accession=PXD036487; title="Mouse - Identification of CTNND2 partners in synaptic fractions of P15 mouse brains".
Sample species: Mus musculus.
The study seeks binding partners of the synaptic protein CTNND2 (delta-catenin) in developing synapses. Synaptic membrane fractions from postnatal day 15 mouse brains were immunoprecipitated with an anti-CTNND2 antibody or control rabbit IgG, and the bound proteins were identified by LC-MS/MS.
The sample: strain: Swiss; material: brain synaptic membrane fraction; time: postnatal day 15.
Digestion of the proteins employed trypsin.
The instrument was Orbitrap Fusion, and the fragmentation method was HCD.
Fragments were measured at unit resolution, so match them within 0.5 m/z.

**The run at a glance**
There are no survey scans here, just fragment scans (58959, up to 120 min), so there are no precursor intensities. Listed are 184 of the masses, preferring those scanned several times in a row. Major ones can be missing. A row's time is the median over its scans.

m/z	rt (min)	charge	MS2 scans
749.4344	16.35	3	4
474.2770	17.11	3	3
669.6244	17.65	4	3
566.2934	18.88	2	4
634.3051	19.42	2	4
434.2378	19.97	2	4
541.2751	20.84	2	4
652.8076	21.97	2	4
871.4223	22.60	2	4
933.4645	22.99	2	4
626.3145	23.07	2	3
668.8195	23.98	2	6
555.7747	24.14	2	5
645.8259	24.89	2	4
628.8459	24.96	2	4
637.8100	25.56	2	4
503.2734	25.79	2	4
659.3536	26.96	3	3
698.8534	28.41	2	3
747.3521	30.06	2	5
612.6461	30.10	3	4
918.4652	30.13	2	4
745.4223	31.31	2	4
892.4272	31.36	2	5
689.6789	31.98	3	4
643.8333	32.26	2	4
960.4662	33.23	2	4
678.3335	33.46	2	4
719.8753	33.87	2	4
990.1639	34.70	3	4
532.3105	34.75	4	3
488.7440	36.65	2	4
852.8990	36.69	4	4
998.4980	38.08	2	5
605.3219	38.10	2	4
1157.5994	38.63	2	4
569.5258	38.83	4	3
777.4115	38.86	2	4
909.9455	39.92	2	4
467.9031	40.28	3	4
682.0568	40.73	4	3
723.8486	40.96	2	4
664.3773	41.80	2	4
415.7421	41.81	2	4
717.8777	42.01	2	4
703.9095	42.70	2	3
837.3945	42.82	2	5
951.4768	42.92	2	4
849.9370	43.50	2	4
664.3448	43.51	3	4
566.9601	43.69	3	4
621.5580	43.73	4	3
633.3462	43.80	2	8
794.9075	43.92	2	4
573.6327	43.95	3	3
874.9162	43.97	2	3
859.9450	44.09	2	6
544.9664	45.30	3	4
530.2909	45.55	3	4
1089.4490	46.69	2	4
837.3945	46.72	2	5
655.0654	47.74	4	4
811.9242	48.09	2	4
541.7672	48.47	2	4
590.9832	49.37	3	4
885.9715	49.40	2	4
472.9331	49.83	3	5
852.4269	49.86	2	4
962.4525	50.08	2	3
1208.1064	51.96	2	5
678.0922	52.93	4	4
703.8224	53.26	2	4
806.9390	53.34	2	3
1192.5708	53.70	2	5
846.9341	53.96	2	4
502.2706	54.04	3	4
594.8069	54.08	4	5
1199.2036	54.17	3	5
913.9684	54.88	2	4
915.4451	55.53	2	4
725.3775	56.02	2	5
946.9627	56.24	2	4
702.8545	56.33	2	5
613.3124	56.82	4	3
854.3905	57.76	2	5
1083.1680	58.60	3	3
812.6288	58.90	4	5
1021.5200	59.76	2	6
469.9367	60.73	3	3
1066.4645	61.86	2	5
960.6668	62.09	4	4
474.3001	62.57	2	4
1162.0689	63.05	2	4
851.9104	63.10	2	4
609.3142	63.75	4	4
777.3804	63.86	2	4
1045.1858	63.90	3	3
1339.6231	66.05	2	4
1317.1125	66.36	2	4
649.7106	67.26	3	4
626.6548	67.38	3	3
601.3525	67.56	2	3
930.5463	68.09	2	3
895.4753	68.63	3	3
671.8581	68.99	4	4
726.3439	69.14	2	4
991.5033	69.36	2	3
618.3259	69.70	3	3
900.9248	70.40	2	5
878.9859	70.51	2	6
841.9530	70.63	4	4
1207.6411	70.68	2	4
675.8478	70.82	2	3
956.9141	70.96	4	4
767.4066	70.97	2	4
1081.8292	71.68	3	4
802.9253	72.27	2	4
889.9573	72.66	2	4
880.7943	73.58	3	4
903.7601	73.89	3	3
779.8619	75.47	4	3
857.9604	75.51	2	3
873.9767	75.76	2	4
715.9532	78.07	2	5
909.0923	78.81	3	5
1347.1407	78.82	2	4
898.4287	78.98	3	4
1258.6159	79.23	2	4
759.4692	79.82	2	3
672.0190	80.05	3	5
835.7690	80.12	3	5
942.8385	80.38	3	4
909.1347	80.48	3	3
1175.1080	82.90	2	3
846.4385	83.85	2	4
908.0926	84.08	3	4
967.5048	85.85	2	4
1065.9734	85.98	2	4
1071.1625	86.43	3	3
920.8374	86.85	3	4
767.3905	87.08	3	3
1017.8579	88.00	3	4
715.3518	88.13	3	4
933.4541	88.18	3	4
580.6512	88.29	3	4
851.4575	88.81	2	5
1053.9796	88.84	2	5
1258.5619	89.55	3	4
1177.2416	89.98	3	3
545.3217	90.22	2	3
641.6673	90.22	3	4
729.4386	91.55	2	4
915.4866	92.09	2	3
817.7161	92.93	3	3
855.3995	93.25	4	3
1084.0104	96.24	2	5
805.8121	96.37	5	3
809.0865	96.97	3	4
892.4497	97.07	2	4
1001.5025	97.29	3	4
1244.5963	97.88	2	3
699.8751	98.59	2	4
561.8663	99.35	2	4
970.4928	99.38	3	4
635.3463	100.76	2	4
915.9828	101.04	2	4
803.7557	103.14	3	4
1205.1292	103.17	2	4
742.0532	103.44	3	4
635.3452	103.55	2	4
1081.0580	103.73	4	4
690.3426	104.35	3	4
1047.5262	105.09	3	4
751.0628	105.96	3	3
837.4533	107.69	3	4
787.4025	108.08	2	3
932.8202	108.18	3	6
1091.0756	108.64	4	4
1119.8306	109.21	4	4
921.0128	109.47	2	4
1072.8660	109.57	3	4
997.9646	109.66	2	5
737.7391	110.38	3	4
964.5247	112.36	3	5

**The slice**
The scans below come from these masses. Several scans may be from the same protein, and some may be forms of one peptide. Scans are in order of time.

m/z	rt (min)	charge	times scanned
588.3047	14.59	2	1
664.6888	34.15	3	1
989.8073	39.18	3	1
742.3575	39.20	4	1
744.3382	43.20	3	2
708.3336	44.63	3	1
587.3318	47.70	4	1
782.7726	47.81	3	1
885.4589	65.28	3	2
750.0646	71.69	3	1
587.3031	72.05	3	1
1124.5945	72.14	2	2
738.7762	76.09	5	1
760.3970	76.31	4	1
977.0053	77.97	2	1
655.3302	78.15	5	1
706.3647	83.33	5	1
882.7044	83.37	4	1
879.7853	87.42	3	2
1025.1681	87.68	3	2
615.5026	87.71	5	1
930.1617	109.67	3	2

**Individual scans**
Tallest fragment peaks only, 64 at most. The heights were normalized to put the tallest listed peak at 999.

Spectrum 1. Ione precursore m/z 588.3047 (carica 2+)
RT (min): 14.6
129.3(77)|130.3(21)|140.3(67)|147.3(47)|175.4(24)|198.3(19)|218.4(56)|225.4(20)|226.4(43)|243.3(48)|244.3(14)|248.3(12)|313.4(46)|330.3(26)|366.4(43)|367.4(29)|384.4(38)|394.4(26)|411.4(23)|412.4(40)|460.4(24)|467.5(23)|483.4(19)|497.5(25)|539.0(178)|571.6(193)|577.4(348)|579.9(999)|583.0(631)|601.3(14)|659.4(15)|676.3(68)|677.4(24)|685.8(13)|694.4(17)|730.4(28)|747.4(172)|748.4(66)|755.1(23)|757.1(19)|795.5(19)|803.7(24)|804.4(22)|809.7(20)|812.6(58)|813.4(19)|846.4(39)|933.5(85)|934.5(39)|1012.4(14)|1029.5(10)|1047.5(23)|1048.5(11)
Peak labels:
m/z 147.3: y1
m/z 218.4: y2
m/z 460.4: y4
m/z 676.3: y6
m/z 747.4: y7
m/z 846.4: y8
m/z 933.5: y9
m/z 467.5: y9^2+
m/z 1047.5: y10
m/z 243.3: b2
m/z 330.3: b3
m/z 730.4: y7-17
m/z 411.4: b4-18
m/z 412.4: b4-17
m/z 812.6: b8-18
m/z 677.4: y6 M+1
m/z 748.4: y7 M+1
m/z 934.5: y9 M+1
m/z 1048.5: y10 M+1
Interpretation: QNSVADTNKAK [0.99]
From: Phosphatidylinositol-3-phosphate phosphatase MTMR1 (Mtmr1, Q9Z2C4)

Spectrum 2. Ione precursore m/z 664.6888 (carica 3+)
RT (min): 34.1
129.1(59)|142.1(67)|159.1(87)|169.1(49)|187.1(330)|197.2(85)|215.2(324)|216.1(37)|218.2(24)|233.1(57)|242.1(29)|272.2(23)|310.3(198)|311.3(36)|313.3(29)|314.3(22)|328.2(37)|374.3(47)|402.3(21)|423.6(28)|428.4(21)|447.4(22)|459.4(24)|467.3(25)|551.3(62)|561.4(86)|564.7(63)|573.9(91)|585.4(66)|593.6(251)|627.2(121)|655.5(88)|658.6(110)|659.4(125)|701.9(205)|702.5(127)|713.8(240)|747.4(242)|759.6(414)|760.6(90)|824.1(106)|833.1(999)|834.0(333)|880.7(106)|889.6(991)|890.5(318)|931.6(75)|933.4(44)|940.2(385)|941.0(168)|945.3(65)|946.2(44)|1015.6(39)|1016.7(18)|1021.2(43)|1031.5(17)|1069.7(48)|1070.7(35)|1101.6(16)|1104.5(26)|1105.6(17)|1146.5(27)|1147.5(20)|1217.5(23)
Compared with scan 1, this peptide measures about 816.45 Da heavier. Shared peaks include scan 1's y2, y7, y9 and y9^2+. Shifted by that mass: that scan's b3 to 1146.5 (b10 here).
Peak labels:
m/z 218.2: y2
m/z 561.4: y5
m/z 747.4: y7
m/z 374.3: y7^2+
m/z 933.4: y9
m/z 467.3: y9^2+
m/z 701.9: y13^2+
m/z 759.6: y14^2+
m/z 833.1: y15^2+
m/z 889.6: y16^2+
m/z 593.6: y16^3+
m/z 940.2: y17^2+
m/z 627.2: y17^3+
m/z 215.2: b2
m/z 328.2: b3
m/z 1146.5: b10
m/z 573.9: b10^2+
m/z 129.1: y1-18
m/z 880.7: y16-18^2+
m/z 197.2: b2-18
m/z 310.3: b3-18
m/z 187.1: a2
m/z 824.1: b15^2+ or y15-18^2+
m/z 1147.5: b10 M+1
Interpretation: LTIFDARQNSVADTNKAK [0.99]
From: Phosphatidylinositol-3-phosphate phosphatase MTMR1 (Mtmr1, Q9Z2C4)

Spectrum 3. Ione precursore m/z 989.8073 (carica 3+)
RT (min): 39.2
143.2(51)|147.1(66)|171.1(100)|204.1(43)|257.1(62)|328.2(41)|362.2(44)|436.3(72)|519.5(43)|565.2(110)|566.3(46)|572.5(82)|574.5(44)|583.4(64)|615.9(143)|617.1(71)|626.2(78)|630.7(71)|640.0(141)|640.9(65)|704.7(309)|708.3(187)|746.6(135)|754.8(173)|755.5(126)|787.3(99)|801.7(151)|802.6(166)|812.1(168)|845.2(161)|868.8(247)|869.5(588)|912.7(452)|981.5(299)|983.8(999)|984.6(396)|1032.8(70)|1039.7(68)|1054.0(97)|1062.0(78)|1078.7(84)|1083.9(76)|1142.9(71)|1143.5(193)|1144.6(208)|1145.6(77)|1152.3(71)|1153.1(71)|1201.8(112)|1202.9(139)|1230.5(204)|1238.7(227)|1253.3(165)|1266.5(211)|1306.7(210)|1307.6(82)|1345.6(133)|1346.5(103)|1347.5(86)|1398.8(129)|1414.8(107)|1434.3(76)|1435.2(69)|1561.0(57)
Peak labels:
m/z 147.1: y1
m/z 436.3: y3
m/z 565.2: y4
m/z 1143.5: y10
m/z 572.5: y10^2+
m/z 1230.5: y11
m/z 615.9: y11^2+
m/z 1345.6: y12
m/z 845.2: y15^2+
m/z 1062.0: y19^2+
m/z 708.3: y19^3+
m/z 1398.8: y27^2+
m/z 1434.3: y28^2+
m/z 171.1: b2
m/z 981.5: b11
m/z 640.0: b14^2+
m/z 704.7: b15^2+
m/z 754.8: b16^2+
m/z 868.8: b18^2+
m/z 912.7: b19^2+
m/z 1152.3: b24^2+
m/z 1201.8: b25^2+
m/z 801.7: b25^3+
m/z 1266.5: b26^2+
m/z 984.6: y18-18^2+
m/z 802.6: b17-18^2+
m/z 328.2: a5
m/z 983.8: p-18^3+
m/z 566.3: y4 M+1
m/z 1346.5: y12 M+1
Interpretation: VAGGASASSRHPSIETLDSPTGSHVEWCK with an M+1 precursor [0.99]
From: Phosphatidylinositol-3-phosphate phosphatase MTMR1 (Mtmr1, Q9Z2C4)

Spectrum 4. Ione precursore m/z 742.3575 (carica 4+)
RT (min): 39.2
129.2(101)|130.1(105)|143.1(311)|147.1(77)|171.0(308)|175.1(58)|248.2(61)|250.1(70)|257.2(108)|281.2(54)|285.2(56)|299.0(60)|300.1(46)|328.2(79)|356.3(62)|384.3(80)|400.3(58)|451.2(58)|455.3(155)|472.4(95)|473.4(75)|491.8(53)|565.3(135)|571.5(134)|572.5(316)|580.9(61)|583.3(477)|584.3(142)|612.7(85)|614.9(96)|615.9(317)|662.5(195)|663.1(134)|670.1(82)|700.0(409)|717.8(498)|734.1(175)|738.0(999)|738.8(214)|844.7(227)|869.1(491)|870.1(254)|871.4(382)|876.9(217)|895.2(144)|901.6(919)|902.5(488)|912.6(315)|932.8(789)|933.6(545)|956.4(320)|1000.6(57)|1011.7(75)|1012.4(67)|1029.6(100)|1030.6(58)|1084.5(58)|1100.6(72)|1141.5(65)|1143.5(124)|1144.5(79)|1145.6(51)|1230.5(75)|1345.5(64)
Peak labels:
m/z 147.1: y1
m/z 250.1: y2
m/z 565.3: y4
m/z 1143.5: y10
m/z 572.5: y10^2+
m/z 1230.5: y11
m/z 615.9: y11^2+
m/z 1345.5: y12
m/z 901.6: y16^2+
m/z 895.2: y25^3+
m/z 932.8: y27^3+
m/z 956.4: y28^3+
m/z 171.0: b2
m/z 285.2: b4
m/z 356.3: b5
m/z 869.1: b18^2+
m/z 912.6: b19^2+
m/z 1011.7: b21^2+
m/z 129.2: y1-18
m/z 130.1: y1-17
m/z 1029.6: y9-17
m/z 143.1: a2
m/z 257.2: a4
m/z 328.2: a5
m/z 583.3: b13^2+ or b8-18
m/z 844.7: y15^2+ or b26^3+
m/z 871.4: y24^3+ or y7-17
m/z 738.0: p-18^4+
m/z 1030.6: y9-17 M+1
m/z 1144.5: y10 M+1
Interpretation: VAGGASASSRHPSIETLDSPTGSHVEWCK [0.99]
From: Phosphatidylinositol-3-phosphate phosphatase MTMR1 (Mtmr1, Q9Z2C4)

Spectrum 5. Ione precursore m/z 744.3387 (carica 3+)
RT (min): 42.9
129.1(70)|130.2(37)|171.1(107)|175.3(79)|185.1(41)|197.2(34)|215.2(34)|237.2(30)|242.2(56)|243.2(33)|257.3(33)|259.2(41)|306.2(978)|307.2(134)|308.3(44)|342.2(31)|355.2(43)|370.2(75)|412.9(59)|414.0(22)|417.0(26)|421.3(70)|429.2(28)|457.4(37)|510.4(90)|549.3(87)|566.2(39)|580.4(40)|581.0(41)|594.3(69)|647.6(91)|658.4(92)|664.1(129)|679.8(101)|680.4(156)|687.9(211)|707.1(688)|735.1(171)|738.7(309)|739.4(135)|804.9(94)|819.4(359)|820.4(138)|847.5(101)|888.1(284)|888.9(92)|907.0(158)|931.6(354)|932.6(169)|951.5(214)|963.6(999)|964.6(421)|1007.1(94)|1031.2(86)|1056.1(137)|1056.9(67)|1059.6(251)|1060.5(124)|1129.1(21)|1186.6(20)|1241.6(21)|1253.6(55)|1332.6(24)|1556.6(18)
Peak labels:
m/z 175.3: y1
m/z 819.4: y15^2+
m/z 888.1: y16^2+
m/z 931.6: y17^2+
m/z 664.1: y18^3+
m/z 1031.2: y19^2+
m/z 687.9: y19^3+
m/z 1059.6: y20^2+
m/z 707.1: y20^3+
m/z 171.1: b2
m/z 242.2: b3
m/z 370.2: b4
m/z 457.4: b5
m/z 594.3: b6
m/z 907.0: b18^2+
m/z 342.2: a4
m/z 429.2: a5
m/z 738.7: p-18^3+
Interpretation: IGAQSHGDNSCGIEIVCKD[-18.0106]M[+15.9949]R [0.15]; IGAQSHGD[-18.0106]NSCGIEIVCKDM[+15.9949]R [0.10]; IGAQSHGDNSCGIE[-18.0106]IVCKDM[+15.9949]R [0.05]
From: Phosphatidylinositol-3-phosphate phosphatase MTMR1 (Mtmr1, Q9Z2C4), if the peptide is right

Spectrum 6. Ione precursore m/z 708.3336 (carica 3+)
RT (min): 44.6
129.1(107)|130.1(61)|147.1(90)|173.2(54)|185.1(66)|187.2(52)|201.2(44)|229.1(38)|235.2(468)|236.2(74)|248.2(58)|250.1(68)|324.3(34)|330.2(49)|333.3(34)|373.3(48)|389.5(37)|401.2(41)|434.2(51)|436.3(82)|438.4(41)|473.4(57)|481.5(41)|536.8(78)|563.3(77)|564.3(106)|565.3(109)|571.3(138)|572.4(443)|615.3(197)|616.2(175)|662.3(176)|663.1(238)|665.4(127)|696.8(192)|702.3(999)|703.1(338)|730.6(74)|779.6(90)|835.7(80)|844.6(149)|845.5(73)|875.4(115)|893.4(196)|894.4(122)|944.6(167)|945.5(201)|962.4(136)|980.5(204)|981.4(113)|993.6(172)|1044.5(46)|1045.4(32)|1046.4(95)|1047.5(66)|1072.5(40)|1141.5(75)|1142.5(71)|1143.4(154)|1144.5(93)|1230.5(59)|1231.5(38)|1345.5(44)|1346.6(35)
Against scan 4, this peptide measures about 843.42 Da lighter. Shared peaks include that scan's y1, y2, y4, y10, y10^2+, y11 and y12.
Peak labels:
m/z 147.1: y1
m/z 250.1: y2
m/z 436.3: y3
m/z 565.3: y4
m/z 401.2: y6^2+
m/z 945.5: y8
m/z 473.4: y8^2+
m/z 1046.4: y9
m/z 1143.4: y10
m/z 572.4: y10^2+
m/z 1230.5: y11
m/z 1345.5: y12
m/z 993.6: y18^2+
m/z 235.2: b2
m/z 564.3: b5
m/z 665.4: b6
m/z 893.4: b8
m/z 980.5: b9
m/z 662.3: b13^2+
m/z 730.6: b14^2+
m/z 844.6: b16^2+
m/z 129.1: y1-18
m/z 875.4: b8-18
m/z 962.4: b9-18
m/z 702.3: p-18^3+
m/z 894.4: b8 M+1
m/z 981.4: b9 M+1
m/z 1047.5: y9 M+1
m/z 1144.5: y10 M+1
m/z 1231.5: y11 M+1
m/z 1346.6: y12 M+1
Interpretation: HPSIETLDSPTGSHVEWCK [0.99]
From: Phosphatidylinositol-3-phosphate phosphatase MTMR1 (Mtmr1, Q9Z2C4)

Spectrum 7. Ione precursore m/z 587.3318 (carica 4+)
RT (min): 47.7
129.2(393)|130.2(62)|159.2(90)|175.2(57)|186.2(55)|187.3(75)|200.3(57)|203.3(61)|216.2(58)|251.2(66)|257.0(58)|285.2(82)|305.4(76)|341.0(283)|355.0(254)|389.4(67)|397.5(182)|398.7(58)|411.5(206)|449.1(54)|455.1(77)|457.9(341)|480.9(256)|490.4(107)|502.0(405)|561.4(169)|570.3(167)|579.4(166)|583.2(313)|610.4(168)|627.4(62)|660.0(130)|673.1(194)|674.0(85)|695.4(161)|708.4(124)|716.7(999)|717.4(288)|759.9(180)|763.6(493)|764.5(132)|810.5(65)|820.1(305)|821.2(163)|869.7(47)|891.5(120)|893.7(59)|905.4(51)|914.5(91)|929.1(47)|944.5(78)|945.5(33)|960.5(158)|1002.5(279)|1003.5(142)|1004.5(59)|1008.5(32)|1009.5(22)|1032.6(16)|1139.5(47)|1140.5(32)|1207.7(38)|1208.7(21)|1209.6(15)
Peak labels:
m/z 175.2: y1
m/z 490.4: y4
m/z 561.4: y5
m/z 905.4: y8
m/z 1002.5: y9
m/z 502.0: y9^2+
m/z 1139.5: y10
m/z 570.3: y10^2+
m/z 763.6: y13^2+
m/z 820.1: y14^2+
m/z 869.7: y15^2+
m/z 716.7: y19^3+
m/z 200.3: b2
m/z 129.2: b3^2+
m/z 305.4: b6^2+
m/z 708.4: b7
m/z 355.0: b7^2+
m/z 411.5: b8^2+
m/z 1207.7: b11
m/z 673.1: b12^2+
m/z 893.7: b16^2+
m/z 929.1: b17^2+
m/z 891.5: b9-17
m/z 583.2: p-18^4+
m/z 159.2: Imm-W
m/z 1003.5: y9 M+1
m/z 1140.5: y10 M+1
m/z 1208.7: b11 M+1
Interpretation: AKGRVPVLSWIHPESQATITR [0.99]
From: Phosphatidylinositol-3-phosphate phosphatase MTMR1 (Mtmr1, Q9Z2C4)

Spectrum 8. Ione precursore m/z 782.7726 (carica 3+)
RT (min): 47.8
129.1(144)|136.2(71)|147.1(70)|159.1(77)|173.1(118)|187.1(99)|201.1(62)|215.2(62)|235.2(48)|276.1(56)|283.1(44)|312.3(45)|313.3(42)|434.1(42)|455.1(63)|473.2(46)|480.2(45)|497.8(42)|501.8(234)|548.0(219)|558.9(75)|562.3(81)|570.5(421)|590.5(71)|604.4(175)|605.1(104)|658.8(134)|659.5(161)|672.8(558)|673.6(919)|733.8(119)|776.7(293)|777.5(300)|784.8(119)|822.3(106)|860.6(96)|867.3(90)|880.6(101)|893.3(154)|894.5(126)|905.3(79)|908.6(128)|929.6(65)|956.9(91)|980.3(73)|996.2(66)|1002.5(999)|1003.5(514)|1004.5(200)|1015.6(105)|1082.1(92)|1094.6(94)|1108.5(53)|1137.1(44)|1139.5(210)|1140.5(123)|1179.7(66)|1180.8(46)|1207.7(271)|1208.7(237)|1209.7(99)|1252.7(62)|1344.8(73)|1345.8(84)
The same neutral mass as scan 7, in a different charge state and at about the same time. The peaks in common include that scan's b11, b12^2+, b16^2+, y8, y9, y9^2+, y10 and y10^2+.
Peak labels:
m/z 276.1: y2
m/z 905.3: y8
m/z 1002.5: y9
m/z 501.8: y9^2+
m/z 1139.5: y10
m/z 570.5: y10^2+
m/z 1252.7: y11
m/z 480.2: y12^3+
m/z 129.1: b3^2+
m/z 908.6: b9
m/z 1094.6: b10
m/z 548.0: b10^2+
m/z 1207.7: b11
m/z 604.4: b11^2+
m/z 1344.8: b12
m/z 672.8: b12^2+
m/z 893.3: b16^2+
m/z 473.2: y4-17
m/z 860.6: y15-18^2+
m/z 880.6: a9
m/z 159.1: Imm-W
m/z 1003.5: y9 M+1
m/z 1140.5: y10 M+1
m/z 1208.7: b11 M+1
Interpretation: AKGRVPVLSWIHPESQATITR [0.90]
From: Phosphatidylinositol-3-phosphate phosphatase MTMR1 (Mtmr1, Q9Z2C4)

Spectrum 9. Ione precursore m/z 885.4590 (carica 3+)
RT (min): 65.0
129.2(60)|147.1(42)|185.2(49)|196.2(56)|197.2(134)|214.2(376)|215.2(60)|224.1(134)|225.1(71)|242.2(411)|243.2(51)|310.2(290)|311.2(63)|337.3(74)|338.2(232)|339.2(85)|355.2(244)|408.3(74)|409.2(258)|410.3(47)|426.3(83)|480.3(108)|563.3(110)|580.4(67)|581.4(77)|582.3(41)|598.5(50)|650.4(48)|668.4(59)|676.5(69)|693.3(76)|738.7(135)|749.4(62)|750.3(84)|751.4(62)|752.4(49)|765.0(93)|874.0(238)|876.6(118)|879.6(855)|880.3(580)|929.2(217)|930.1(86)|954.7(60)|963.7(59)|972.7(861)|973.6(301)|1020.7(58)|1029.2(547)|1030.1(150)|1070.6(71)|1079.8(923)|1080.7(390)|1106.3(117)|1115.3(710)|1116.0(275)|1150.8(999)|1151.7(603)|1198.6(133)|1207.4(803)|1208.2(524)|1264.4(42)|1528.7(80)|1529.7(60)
Peak labels:
m/z 147.1: y1
m/z 310.2: y2
m/z 668.4: y5
m/z 1198.6: y10
m/z 1528.7: y14
m/z 765.0: y14^2+
m/z 929.2: y17^2+
m/z 972.7: y18^2+
m/z 1029.2: y19^2+
m/z 1079.8: y20^2+
m/z 1115.3: y21^2+
m/z 1150.8: y22^2+
m/z 1207.4: y23^2+
m/z 242.2: b2
m/z 355.2: b3
m/z 426.3: b4
m/z 598.5: b6
m/z 1116.0: b22^2+
m/z 129.2: y1-18
m/z 563.3: y4-18
m/z 650.4: y5-18
m/z 749.4: y6-18
m/z 750.3: y6-17
m/z 876.6: y16-18^2+
m/z 1070.6: y20-18^2+
m/z 1106.3: y21-18^2+
m/z 224.1: b2-18
m/z 337.3: b3-18
m/z 338.2: b3-17
m/z 409.2: b4-17
m/z 480.3: b5-17
m/z 580.4: b6-18
m/z 214.2: a2
m/z 879.6: p-18^3+
m/z 410.3: b4-17 M+1
m/z 1529.7: y14 M+1
Interpretation: QLIAATISSQISGSVTSENVSRDYK [0.99]
From: Phosphatidylinositol-3-phosphate phosphatase MTMR1 (Mtmr1, Q9Z2C4)

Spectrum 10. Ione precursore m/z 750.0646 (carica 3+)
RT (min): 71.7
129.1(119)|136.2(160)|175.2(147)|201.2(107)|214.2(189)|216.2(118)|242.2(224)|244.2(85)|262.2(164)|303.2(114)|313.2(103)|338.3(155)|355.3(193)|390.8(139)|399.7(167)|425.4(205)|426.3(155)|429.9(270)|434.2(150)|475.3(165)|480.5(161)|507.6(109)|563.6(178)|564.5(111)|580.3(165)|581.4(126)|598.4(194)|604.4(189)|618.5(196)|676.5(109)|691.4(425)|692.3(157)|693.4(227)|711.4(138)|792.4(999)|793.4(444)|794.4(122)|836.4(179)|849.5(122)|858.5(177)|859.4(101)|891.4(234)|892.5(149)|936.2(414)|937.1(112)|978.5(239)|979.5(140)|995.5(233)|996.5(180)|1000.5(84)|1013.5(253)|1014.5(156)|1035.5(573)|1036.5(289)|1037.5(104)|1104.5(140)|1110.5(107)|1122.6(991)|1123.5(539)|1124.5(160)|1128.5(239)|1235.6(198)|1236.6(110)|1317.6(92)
Against scan 9, the neutral mass is about 406.18 Da lighter. Recurring here: that scan's b2, b3 and b6. Moved by the same mass: that scan's y5 to 262.2 (y2 here), y10 to 792.4 (y7 here), y14 to 1122.6 (y11 here).
Peak labels:
m/z 175.2: y1
m/z 262.2: y2
m/z 475.3: y4
m/z 604.4: y5
m/z 691.4: y6
m/z 792.4: y7
m/z 891.4: y8
m/z 978.5: y9
m/z 1035.5: y10
m/z 1122.6: y11
m/z 1235.6: y12
m/z 618.5: y12^2+
m/z 242.2: b2
m/z 355.3: b3
m/z 598.4: b6
m/z 711.4: b7
m/z 1013.5: b10
m/z 1104.5: y11-18
m/z 580.3: b6-18
m/z 693.4: b7-18
m/z 214.2: a2
m/z 692.3: y6 M+1
m/z 793.4: y7 M+1
m/z 892.5: y8 M+1
m/z 979.5: y9 M+1
m/z 1014.5: b10 M+1
m/z 1036.5: y10 M+1
m/z 1123.5: y11 M+1
m/z 1236.6: y12 M+1
Interpretation: QLIAATISSQISGSVTSENVSR [0.99]
From: Phosphatidylinositol-3-phosphate phosphatase MTMR1 (Mtmr1, Q9Z2C4)

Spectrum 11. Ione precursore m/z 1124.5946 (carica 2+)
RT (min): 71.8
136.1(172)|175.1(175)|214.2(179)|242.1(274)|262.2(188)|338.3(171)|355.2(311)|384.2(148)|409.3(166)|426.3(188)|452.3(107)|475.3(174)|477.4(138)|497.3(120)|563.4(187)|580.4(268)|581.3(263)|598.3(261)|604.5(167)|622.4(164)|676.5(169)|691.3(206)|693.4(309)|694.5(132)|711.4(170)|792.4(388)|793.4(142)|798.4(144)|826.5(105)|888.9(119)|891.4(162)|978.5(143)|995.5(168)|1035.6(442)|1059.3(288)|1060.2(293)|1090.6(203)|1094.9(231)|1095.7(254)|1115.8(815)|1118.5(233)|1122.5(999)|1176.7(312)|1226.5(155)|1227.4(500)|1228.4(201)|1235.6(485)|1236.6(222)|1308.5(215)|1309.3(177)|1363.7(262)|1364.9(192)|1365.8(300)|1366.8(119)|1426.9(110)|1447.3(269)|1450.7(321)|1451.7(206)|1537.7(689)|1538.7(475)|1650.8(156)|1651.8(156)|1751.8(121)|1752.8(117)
Same neutral mass as scan 10, in a different charge state and at about the same time. Shared peaks include scan 10's y4, y6, y7, y8, y9, y10, y11 and y12.
Peak labels:
m/z 175.1: y1
m/z 262.2: y2
m/z 475.3: y4
m/z 691.3: y6
m/z 792.4: y7
m/z 891.4: y8
m/z 978.5: y9
m/z 1035.6: y10
m/z 1122.5: y11
m/z 1235.6: y12
m/z 1363.7: y13
m/z 1450.7: y14
m/z 1537.7: y15
m/z 1650.8: y16
m/z 1751.8: y17
m/z 242.1: b2
m/z 355.2: b3
m/z 426.3: b4
m/z 497.3: b5
m/z 598.3: b6
m/z 711.4: b7
m/z 798.4: b8
m/z 338.3: b3-17
m/z 409.3: b4-17
m/z 580.4: b6-18
m/z 693.4: b7-18
m/z 995.5: b10-18
m/z 214.2: a2
m/z 1115.8: p-18^2+
m/z 793.4: y7 M+1
m/z 1236.6: y12 M+1
m/z 1451.7: y14 M+1
m/z 1538.7: y15 M+1
m/z 1651.8: y16 M+1
m/z 1752.8: y17 M+1
Interpretation: QLIAATISSQISGSVTSENVSR [0.99]
From: Phosphatidylinositol-3-phosphate phosphatase MTMR1 (Mtmr1, Q9Z2C4)

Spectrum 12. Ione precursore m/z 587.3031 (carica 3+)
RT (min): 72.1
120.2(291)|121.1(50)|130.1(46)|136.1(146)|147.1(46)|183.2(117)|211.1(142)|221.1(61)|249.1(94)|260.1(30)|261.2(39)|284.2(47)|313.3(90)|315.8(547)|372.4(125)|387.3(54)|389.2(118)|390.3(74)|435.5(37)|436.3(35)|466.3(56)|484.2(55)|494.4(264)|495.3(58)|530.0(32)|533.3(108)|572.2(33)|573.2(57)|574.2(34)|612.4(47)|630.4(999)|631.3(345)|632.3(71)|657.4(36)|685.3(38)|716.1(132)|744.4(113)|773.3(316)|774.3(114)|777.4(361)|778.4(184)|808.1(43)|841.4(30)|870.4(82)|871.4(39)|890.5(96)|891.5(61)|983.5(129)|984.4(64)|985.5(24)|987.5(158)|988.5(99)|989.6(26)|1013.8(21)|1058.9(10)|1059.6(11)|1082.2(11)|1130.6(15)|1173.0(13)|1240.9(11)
Peak labels:
m/z 147.1: y1
m/z 260.1: y2
m/z 533.3: y5
m/z 630.4: y6
m/z 315.8: y6^2+
m/z 777.4: y7
m/z 389.2: y7^2+
m/z 890.5: y8
m/z 987.5: y9
m/z 494.4: y9^2+
m/z 530.0: y10^2+
m/z 313.3: b3
m/z 573.2: b5
m/z 773.3: b7
m/z 870.4: b8
m/z 983.5: b9
m/z 1130.6: b10
m/z 130.1: y1-17
m/z 612.4: y6-18
m/z 685.3: b6-17
m/z 120.2: Imm-F
m/z 631.3: y6 M+1
m/z 774.3: b7 M+1
m/z 778.4: y7 M+1
m/z 871.4: b8 M+1
m/z 891.5: y8 M+1
m/z 984.4: b9 M+1
m/z 988.5: y9 M+1
Interpretation: LAQMEEAPLFPGESIK [0.99]
From: Phosphatidylinositol-3-phosphate phosphatase MTMR1 (Mtmr1, Q9Z2C4)

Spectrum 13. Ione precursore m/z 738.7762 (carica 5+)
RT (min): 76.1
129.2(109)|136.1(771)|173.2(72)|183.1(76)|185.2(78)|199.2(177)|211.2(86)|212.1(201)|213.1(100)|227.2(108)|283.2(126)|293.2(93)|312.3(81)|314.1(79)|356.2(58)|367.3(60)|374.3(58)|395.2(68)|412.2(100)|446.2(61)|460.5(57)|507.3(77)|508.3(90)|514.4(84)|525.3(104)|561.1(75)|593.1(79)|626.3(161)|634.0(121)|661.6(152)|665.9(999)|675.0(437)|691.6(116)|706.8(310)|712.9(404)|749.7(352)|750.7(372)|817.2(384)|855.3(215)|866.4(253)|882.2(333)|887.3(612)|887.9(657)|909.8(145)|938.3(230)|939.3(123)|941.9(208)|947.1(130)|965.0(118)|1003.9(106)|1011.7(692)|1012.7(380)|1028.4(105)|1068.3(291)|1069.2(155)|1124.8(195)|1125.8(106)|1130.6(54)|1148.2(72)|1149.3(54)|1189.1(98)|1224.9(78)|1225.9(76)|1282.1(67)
Peak labels:
m/z 460.5: y7^2+
m/z 938.3: y15^2+
m/z 1011.7: y16^2+
m/z 675.0: y16^3+
m/z 1068.3: y17^2+
m/z 712.9: y17^3+
m/z 1124.8: y18^2+
m/z 1189.1: y19^2+
m/z 1224.9: y20^2+
m/z 1282.1: y21^2+
m/z 887.3: y22^3+
m/z 1028.4: b10
m/z 129.2: y1-18
m/z 446.2: b5-18
m/z 561.1: b6-17
m/z 817.2: y13^2+ or y20^3+
m/z 136.1: Imm-Y
Interpretation: GGGYENESAYPNAELIFLEIHNIHVMRESLRK with an M+3 precursor [0.95]
From: Phosphatidylinositol-3-phosphate phosphatase MTMR1 (Mtmr1, Q9Z2C4)

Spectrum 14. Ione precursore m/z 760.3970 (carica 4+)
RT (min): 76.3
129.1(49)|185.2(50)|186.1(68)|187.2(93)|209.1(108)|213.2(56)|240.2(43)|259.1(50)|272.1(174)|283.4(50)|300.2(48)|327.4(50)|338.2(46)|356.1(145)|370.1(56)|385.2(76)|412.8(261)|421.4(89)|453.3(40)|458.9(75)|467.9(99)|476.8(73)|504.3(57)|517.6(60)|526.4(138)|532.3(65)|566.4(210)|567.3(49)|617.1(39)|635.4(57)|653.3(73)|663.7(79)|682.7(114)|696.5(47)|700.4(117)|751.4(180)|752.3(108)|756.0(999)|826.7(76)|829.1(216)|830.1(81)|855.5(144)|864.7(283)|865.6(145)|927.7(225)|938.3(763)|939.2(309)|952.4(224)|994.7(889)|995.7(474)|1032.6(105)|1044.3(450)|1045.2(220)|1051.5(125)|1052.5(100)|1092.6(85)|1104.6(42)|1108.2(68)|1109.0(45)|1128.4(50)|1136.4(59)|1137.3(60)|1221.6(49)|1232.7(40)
Peak labels:
m/z 504.3: y4
m/z 700.4: y6
m/z 1104.6: y9
m/z 1232.7: y10
m/z 829.1: y13^2+
m/z 864.7: y14^2+
m/z 938.3: y15^2+
m/z 994.7: y16^2+
m/z 1044.3: y17^2+
m/z 1108.2: y18^2+
m/z 209.1: b2
m/z 356.1: b3
m/z 453.3: b4
m/z 566.4: b5
m/z 653.3: b6
m/z 327.4: b6^2+
m/z 412.8: b8^2+
m/z 952.4: b9
m/z 476.8: b9^2+
m/z 1051.5: b10
m/z 526.4: b10^2+
m/z 1032.6: b18^2+
m/z 129.1: y1-18
m/z 855.5: y14-18^2+
m/z 338.2: b3-18
m/z 635.4: b6-18
m/z 467.9: b9-18^2+
m/z 756.0: p-18^4+
m/z 567.3: b5 M+1
m/z 1052.5: b10 M+1
Interpretation: HAFPLSNGQVLFAFNYKEKFPVNGWK [0.99]
From: Phosphatidylinositol-3-phosphate phosphatase MTMR1 (Mtmr1, Q9Z2C4)

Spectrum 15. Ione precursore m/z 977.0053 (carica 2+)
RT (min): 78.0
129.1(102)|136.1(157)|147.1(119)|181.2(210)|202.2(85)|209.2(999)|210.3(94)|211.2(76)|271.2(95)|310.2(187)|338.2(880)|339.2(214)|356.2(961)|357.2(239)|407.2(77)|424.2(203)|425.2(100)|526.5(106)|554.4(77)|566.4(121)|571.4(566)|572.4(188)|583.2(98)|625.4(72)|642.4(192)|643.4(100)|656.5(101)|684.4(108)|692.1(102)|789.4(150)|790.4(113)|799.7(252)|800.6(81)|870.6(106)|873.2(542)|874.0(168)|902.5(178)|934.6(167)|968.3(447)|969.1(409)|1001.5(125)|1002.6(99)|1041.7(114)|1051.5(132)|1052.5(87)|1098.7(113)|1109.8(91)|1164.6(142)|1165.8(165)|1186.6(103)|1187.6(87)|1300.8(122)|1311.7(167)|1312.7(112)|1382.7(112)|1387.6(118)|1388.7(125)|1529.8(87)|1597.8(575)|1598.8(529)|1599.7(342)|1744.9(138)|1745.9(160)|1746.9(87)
Relative to scan 14, this peptide measures about 1085.56 Da lighter. The peaks in common include that scan's b2, b3, b5, b10 and b10^2+. Shifted by that mass: scan 14's y10 to 147.1 (y1 here).
Peak labels:
m/z 147.1: y1
m/z 310.2: y2
m/z 424.2: y3
m/z 571.4: y4
m/z 642.4: y5
m/z 789.4: y6
m/z 902.5: y7
m/z 1001.5: y8
m/z 1186.6: y10
m/z 1300.8: y11
m/z 1387.6: y12
m/z 1597.8: y14
m/z 799.7: y14^2+
m/z 1744.9: y15
m/z 873.2: y15^2+
m/z 209.2: b2
m/z 356.2: b3
m/z 566.4: b5
m/z 1051.5: b10
m/z 526.5: b10^2+
m/z 1164.6: b11
m/z 1311.7: b12
m/z 656.5: b12^2+
m/z 1382.7: b13
m/z 692.1: b13^2+
m/z 1529.8: b14
m/z 129.1: y1-18
m/z 407.2: y3-17
m/z 554.4: y4-17
m/z 338.2: b3-18
m/z 181.2: a2
m/z 968.3: p-18^2+
m/z 136.1: Imm-Y
m/z 357.2: b3 M+1
m/z 572.4: y4 M+1
m/z 643.4: y5 M+1
m/z 1002.6: y8 M+1
m/z 1052.5: b10 M+1
m/z 1187.6: y10 M+1
m/z 1312.7: b12 M+1
m/z 1388.7: y12 M+1
m/z 1598.8: y14 M+1
m/z 1745.9: y15 M+1
Interpretation: HAFPLSNGQVLFAFNYK [0.99]
From: Phosphatidylinositol-3-phosphate phosphatase MTMR1 (Mtmr1, Q9Z2C4)

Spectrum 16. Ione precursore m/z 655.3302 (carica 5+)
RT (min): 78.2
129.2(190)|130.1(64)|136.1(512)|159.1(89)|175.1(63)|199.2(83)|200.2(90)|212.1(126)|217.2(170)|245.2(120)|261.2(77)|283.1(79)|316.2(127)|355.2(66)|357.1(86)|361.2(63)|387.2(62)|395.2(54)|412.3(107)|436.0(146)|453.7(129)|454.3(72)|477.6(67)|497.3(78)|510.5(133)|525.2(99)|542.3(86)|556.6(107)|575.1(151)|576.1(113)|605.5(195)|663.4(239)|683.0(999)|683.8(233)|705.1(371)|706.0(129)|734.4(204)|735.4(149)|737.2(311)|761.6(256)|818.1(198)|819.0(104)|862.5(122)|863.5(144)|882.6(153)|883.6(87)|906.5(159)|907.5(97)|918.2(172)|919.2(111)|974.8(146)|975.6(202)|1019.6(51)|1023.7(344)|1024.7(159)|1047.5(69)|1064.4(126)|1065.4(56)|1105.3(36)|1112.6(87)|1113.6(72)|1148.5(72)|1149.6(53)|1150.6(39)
Peak labels:
m/z 175.1: y1
m/z 542.3: y4
m/z 1019.6: y8
m/z 510.5: y8^2+
m/z 1148.5: y9
m/z 575.1: y9^2+
m/z 705.1: y11^2+
m/z 761.6: y12^2+
m/z 818.1: y13^2+
m/z 882.6: y14^2+
m/z 918.2: y15^2+
m/z 1023.7: y17^2+
m/z 683.0: y17^3+
m/z 1105.3: y18^2+
m/z 737.2: y18^3+
m/z 200.2: b2
m/z 129.2: b3^2+
m/z 663.4: b7
m/z 497.3: b10^2+
m/z 1064.4: b11
m/z 387.2: y3-18
m/z 1047.5: b11-17
m/z 453.7: b9^2+ or y7^2+
m/z 906.5: y7 or b9
m/z 136.1: Imm-Y
m/z 1065.4: b11 M+1
m/z 1149.6: y9 M+1
Interpretation: AKGGGYENESAYPNAELIFLEIHNIHVMR [0.99]
From: Phosphatidylinositol-3-phosphate phosphatase MTMR1 (Mtmr1, Q9Z2C4)

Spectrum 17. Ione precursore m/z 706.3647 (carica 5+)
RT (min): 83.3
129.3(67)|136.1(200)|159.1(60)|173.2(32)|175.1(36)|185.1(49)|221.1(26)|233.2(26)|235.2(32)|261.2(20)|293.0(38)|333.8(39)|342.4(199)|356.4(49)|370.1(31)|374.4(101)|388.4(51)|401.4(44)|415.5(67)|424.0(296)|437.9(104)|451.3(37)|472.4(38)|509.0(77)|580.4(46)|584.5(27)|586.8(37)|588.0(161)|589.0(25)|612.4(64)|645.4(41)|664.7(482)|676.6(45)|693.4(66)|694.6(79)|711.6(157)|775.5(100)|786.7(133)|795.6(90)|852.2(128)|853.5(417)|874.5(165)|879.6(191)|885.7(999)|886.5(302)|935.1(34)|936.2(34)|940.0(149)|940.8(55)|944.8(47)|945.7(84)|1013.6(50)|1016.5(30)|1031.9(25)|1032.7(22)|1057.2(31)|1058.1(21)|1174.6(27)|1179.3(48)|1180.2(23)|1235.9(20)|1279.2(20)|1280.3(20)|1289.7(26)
Peak labels:
m/z 175.1: y1
m/z 451.3: y3
m/z 580.4: y4
m/z 879.6: y6
m/z 1016.5: y7
m/z 509.0: y7^2+
m/z 1174.6: y9
m/z 588.0: y9^2+
m/z 1289.7: y10
m/z 645.4: y10^2+
m/z 795.6: y13^2+
m/z 852.2: y14^2+
m/z 1057.2: y17^2+
m/z 1179.3: y19^2+
m/z 786.7: y19^3+
m/z 853.5: y21^3+
m/z 885.7: y22^3+
m/z 612.4: b5
m/z 711.6: b6
m/z 356.4: b6^2+
m/z 874.5: b7
m/z 437.9: b7^2+
m/z 694.6: b6-17
m/z 342.4: a3
m/z 940.0: y23^3+ or b24-18^3+
m/z 136.1: Imm-Y
m/z 159.1: Imm-W
Interpretation: KLKEIVYPSIDESHWLSNVDGTHWLEYIR [0.99]
From: Phosphatidylinositol-3-phosphate phosphatase MTMR1 (Mtmr1, Q9Z2C4)

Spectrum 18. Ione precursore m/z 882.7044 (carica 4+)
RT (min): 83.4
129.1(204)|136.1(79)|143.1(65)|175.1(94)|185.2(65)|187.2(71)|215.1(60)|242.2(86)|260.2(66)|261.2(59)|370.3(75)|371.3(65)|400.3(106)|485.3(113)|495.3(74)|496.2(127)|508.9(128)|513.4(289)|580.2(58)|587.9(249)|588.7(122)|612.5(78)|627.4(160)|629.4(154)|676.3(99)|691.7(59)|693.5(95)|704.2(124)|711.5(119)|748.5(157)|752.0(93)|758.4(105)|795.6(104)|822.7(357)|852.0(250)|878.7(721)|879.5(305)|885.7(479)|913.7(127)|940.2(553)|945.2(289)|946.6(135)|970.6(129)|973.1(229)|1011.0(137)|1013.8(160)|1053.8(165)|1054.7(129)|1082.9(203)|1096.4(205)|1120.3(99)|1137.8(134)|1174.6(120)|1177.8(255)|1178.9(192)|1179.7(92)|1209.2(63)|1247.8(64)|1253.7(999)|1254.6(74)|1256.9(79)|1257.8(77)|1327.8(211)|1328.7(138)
The same neutral mass as scan 17, at another charge and at about the same time. Shared peaks include that scan's y1, y4, y7^2+, y9, y9^2+, y13^2+, y14^2+ and y22^3+.
Peak labels:
m/z 175.1: y1
m/z 580.2: y4
m/z 693.5: y5
m/z 508.9: y7^2+
m/z 1174.6: y9
m/z 587.9: y9^2+
m/z 795.6: y13^2+
m/z 852.0: y14^2+
m/z 945.2: y15^2+
m/z 1327.8: y22^2+
m/z 885.7: y22^3+
m/z 940.2: y23^3+
m/z 973.1: y24^3+
m/z 1053.8: y26^3+
m/z 1096.4: y27^3+
m/z 242.2: b2
m/z 370.3: b3
m/z 612.5: b5
m/z 711.5: b6
m/z 913.7: b15^2+
m/z 1120.3: b19^2+
m/z 1177.8: b20^2+
m/z 1256.9: b22^2+
m/z 1247.8: b22-18^2+
m/z 752.0: b13^2+ or y12^2+
m/z 1013.8: b17^2+ or y16^2+
m/z 136.1: Imm-Y
Interpretation: KLKEIVYPSIDESHWLSNVDGTHWLEYIR [0.99]
From: Phosphatidylinositol-3-phosphate phosphatase MTMR1 (Mtmr1, Q9Z2C4)

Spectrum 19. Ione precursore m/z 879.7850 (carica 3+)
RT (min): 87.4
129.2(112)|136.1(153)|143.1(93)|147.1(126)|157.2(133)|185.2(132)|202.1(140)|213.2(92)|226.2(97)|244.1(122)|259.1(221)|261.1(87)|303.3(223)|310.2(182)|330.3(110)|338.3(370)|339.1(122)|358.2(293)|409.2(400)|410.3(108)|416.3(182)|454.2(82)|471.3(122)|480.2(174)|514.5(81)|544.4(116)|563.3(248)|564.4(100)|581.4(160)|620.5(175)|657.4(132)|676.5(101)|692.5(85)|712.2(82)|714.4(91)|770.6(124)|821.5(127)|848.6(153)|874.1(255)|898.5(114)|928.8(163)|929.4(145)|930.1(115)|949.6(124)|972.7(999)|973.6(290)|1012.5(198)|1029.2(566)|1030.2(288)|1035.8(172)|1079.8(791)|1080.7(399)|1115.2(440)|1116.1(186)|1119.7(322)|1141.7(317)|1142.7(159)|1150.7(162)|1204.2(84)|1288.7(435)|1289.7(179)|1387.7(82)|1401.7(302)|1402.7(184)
Compared with scan 9, the neutral mass is about 17.02 Da lighter. Recurring here: scan 9's y1, y2, y17^2+, y18^2+, y20^2+, y21^2+ and y22^2+. Moved by the same mass: that scan's b3 to 338.3, b4 to 409.2.
Peak labels:
m/z 147.1: y1
m/z 310.2: y2
m/z 213.2: y3^2+
m/z 821.5: y15^2+
m/z 928.8: y17^2+
m/z 972.7: y18^2+
m/z 1079.8: y20^2+
m/z 1115.2: y21^2+
m/z 1150.7: y22^2+
m/z 338.3: b3
m/z 409.2: b4
m/z 480.2: b5
m/z 129.2: y1-18
m/z 1141.7: y22-18^2+
m/z 676.5: b7-18
m/z 563.3: b6-18 or y4-18
m/z 581.4: y4 or b6
m/z 1029.2: y19^2+ or b21^2+
m/z 874.1: p-18^3+
m/z 136.1: Imm-Y
m/z 410.3: b4 M+1
Interpretation: [-17.0265]-QLIAATISSQISGSVTSENVSRDYK [0.85]
From: Phosphatidylinositol-3-phosphate phosphatase MTMR1 (Mtmr1, Q9Z2C4)

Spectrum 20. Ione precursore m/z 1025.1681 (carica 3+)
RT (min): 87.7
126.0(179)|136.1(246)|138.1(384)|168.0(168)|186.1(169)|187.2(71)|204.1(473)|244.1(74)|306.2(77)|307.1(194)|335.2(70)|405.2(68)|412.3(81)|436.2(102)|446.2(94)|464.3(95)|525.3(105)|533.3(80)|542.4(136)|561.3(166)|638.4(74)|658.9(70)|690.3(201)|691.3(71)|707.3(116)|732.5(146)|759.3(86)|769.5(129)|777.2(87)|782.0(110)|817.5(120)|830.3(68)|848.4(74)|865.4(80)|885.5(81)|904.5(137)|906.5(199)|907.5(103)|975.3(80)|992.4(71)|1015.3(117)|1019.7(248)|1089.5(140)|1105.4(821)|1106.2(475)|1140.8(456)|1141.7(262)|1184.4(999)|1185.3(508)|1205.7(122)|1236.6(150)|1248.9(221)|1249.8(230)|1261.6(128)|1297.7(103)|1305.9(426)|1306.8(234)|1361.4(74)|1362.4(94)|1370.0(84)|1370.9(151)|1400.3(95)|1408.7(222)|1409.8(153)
Against scan 16, the neutral mass is about 199.13 Da lighter. The peaks in common include that scan's y4 and y18^2+. Moved by the same mass: that scan's b7 to 464.3 (b5 here), b11 to 865.4 (b9 here).
Peak labels:
m/z 306.2: y2
m/z 405.2: y3
m/z 542.4: y4
m/z 769.5: y6
m/z 906.5: y7
m/z 1261.6: y10
m/z 1408.7: y11
m/z 975.3: y16^2+
m/z 1105.4: y18^2+
m/z 1140.8: y19^2+
m/z 1184.4: y20^2+
m/z 1248.9: y21^2+
m/z 1305.9: y22^2+
m/z 1370.0: y23^2+
m/z 335.2: b4
m/z 464.3: b5
m/z 707.3: b7
m/z 865.4: b9
m/z 525.3: y4-17
m/z 638.4: y5-17
m/z 1361.4: y23-18^2+
m/z 446.2: b5-18
m/z 561.3: b6-17
m/z 690.3: b7-17
m/z 848.4: b9-17
m/z 307.1: a4
m/z 436.2: a5
m/z 777.2: b8-17 or b15^2+
m/z 136.1: Imm-Y
m/z 691.3: b7-17 M+1
m/z 907.5: y7 M+1
m/z 1409.8: y11 M+1
Interpretation: GGGYENESAYPNAELIFLEIHNIHVMR [0.99]
From: Phosphatidylinositol-3-phosphate phosphatase MTMR1 (Mtmr1, Q9Z2C4)

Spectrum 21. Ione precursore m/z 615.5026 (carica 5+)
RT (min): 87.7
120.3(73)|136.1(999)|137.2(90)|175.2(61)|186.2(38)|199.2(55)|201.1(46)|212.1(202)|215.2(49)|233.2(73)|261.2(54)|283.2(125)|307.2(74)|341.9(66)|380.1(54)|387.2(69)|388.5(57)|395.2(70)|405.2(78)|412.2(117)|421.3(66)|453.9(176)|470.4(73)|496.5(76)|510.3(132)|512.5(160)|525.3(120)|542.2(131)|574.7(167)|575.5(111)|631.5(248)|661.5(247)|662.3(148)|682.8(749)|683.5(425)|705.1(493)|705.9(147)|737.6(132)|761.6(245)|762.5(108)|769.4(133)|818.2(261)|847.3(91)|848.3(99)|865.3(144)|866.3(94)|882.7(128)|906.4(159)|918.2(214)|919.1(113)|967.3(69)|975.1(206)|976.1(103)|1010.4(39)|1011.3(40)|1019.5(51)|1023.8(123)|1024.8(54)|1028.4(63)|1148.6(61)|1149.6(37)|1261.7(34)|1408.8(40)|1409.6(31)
The same neutral mass as scan 20, at another charge and at about the same time. Shared peaks include that scan's b9, y3, y4, y6, y7, y10, y11 and y16^2+.
Peak labels:
m/z 175.2: y1
m/z 405.2: y3
m/z 542.2: y4
m/z 769.4: y6
m/z 906.4: y7
m/z 453.9: y7^2+
m/z 1019.5: y8
m/z 510.3: y8^2+
m/z 1148.6: y9
m/z 574.7: y9^2+
m/z 1261.7: y10
m/z 631.5: y10^2+
m/z 1408.8: y11
m/z 705.1: y11^2+
m/z 761.6: y12^2+
m/z 818.2: y13^2+
m/z 882.7: y14^2+
m/z 918.2: y15^2+
m/z 975.1: y16^2+
m/z 1023.8: y17^2+
m/z 682.8: y17^3+
m/z 865.3: b9
m/z 1028.4: b10
m/z 967.3: b26^3+
m/z 387.2: y3-18
m/z 525.3: y4-17
m/z 847.3: b9-18
m/z 848.3: b9-17
m/z 1010.4: b10-18
m/z 1011.3: b10-17
m/z 136.1: Imm-Y
m/z 866.3: b9 M+1
m/z 1149.6: y9 M+1
m/z 1409.6: y11 M+1
Interpretation: GGGYENESAYPNAELIFLEIHNIHVMR [0.99]
From: Phosphatidylinositol-3-phosphate phosphatase MTMR1 (Mtmr1, Q9Z2C4)

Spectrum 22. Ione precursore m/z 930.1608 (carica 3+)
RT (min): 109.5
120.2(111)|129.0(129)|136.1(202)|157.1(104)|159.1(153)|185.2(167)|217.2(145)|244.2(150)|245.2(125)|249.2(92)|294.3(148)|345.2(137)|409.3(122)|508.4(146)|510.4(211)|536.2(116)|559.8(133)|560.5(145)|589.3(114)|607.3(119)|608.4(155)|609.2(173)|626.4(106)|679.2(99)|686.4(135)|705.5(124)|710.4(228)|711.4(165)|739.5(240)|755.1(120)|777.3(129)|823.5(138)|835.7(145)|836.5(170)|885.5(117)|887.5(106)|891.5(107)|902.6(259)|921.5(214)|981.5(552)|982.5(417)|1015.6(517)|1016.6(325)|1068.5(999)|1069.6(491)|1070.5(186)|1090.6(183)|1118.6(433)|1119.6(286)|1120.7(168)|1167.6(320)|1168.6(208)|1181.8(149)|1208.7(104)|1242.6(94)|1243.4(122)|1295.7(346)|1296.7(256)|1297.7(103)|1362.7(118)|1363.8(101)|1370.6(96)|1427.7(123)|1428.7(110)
Peak labels:
m/z 294.3: y2
m/z 409.3: y3
m/z 609.2: y5
m/z 710.4: y6
m/z 823.5: y7
m/z 981.5: y9
m/z 1068.5: y10
m/z 1167.6: y11
m/z 1295.7: y13
m/z 887.5: y17^2+
m/z 185.2: b2
m/z 626.4: b6
m/z 739.5: b7
m/z 902.6: b8
m/z 1015.6: b9
m/z 508.4: b9^2+
m/z 1118.6: b10
m/z 559.8: b10^2+
m/z 1362.7: b12
m/z 1090.6: b21^2+
m/z 885.5: b8-17
m/z 1181.8: b23-18^2+
m/z 157.1: a2
m/z 510.4: y4 or b5-17
m/z 608.4: b11^2+ or b6-18
m/z 136.1: Imm-Y
m/z 982.5: y9 M+1
m/z 1016.6: b9 M+1
m/z 1069.6: y10 M+1
m/z 1119.6: b10 M+1
m/z 1168.6: y11 M+1
m/z 1296.7: y13 M+1
m/z 1363.8: b12 M+1
Interpretation: AIVKDVIYICPFMGAVSGTLTVTDFK [0.99]
From: Phosphatidylinositol-3-phosphate phosphatase MTMR1 (Mtmr1, Q9Z2C4)

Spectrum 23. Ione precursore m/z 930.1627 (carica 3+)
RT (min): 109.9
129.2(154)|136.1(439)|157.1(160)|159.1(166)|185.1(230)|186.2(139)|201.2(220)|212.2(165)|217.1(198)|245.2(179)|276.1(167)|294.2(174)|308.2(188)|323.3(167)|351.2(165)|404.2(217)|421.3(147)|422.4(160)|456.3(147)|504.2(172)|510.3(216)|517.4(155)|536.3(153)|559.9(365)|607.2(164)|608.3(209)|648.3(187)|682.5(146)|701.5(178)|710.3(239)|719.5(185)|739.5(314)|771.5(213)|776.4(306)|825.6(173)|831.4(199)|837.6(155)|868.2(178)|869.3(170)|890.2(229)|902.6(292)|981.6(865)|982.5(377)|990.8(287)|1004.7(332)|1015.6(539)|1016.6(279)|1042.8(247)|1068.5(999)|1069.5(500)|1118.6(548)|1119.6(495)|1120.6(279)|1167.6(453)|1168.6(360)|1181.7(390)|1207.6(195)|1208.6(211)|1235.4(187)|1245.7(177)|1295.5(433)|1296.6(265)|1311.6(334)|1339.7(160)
Same precursor as scan 22 and at about the same time. Shared peaks include that scan's b10, b10^2+, y2, y6, y9, y10, y11 and y13.
Peak labels:
m/z 294.2: y2
m/z 510.3: y4
m/z 710.3: y6
m/z 981.6: y9
m/z 1068.5: y10
m/z 1167.6: y11
m/z 1295.5: y13
m/z 648.3: y13^2+
m/z 185.1: b2
m/z 739.5: b7
m/z 902.6: b8
m/z 1015.6: b9
m/z 1118.6: b10
m/z 559.9: b10^2+
m/z 776.4: b14^2+
m/z 129.2: y1-18
m/z 276.1: y2-18
m/z 1181.7: b23-18^2+
m/z 157.1: a2
m/z 608.3: b11^2+ or b6-18
m/z 136.1: Imm-Y
m/z 982.5: y9 M+1
m/z 1016.6: b9 M+1
m/z 1069.5: y10 M+1
m/z 1168.6: y11 M+1
m/z 1296.6: y13 M+1
Interpretation: AIVKDVIYICPFMGAVSGTLTVTDFK [0.99]
From: Phosphatidylinositol-3-phosphate phosphatase MTMR1 (Mtmr1, Q9Z2C4)

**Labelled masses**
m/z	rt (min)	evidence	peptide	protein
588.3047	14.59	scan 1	QNSVADTNKAK	Mtmr1
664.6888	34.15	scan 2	LTIFDARQNSVADTNKAK	Mtmr1
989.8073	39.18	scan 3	VAGGASASSRHPSIETLDSPTGSHVEWCK with an M+1 precursor	Mtmr1
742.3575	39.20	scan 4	VAGGASASSRHPSIETLDSPTGSHVEWCK	Mtmr1
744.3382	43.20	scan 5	IGAQSHGDNSCGIEIVCKD[-18.0106]M[+15.9949]R (only a guess)	Mtmr1, if the peptide is right
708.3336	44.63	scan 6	HPSIETLDSPTGSHVEWCK	Mtmr1
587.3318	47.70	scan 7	AKGRVPVLSWIHPESQATITR	Mtmr1
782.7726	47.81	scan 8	AKGRVPVLSWIHPESQATITR	Mtmr1
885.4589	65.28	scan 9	QLIAATISSQISGSVTSENVSRDYK	Mtmr1
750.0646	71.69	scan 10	QLIAATISSQISGSVTSENVSR	Mtmr1
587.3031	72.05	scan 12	LAQMEEAPLFPGESIK	Mtmr1
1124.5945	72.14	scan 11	QLIAATISSQISGSVTSENVSR	Mtmr1
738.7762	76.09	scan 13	GGGYENESAYPNAELIFLEIHNIHVMRESLRK with an M+3 precursor	Mtmr1
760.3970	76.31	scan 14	HAFPLSNGQVLFAFNYKEKFPVNGWK	Mtmr1
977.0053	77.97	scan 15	HAFPLSNGQVLFAFNYK	Mtmr1
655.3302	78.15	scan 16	AKGGGYENESAYPNAELIFLEIHNIHVMR	Mtmr1
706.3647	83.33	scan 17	KLKEIVYPSIDESHWLSNVDGTHWLEYIR	Mtmr1
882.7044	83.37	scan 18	KLKEIVYPSIDESHWLSNVDGTHWLEYIR	Mtmr1
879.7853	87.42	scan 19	[-17.0265]-QLIAATISSQISGSVTSENVSRDYK	Mtmr1
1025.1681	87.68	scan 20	GGGYENESAYPNAELIFLEIHNIHVMR	Mtmr1
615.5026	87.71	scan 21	GGGYENESAYPNAELIFLEIHNIHVMR	Mtmr1
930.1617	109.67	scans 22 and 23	AIVKDVIYICPFMGAVSGTLTVTDFK	Mtmr1

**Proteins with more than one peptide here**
- Scans 1, 2, 3, 4, 6, 7, 8, 9, 10, 11, 12, 13, 14, 15, 16, 17, 18, 19, 20, 21, 22 and 23: 15 peptides of Phosphatidylinositol-3-phosphate phosphatase MTMR1 (Mtmr1, Q9Z2C4). These scans cover residues 35-88, 96-137, 207-232, 288-308 and 341-418 of its 669 residues. Scan 5 may belong here too.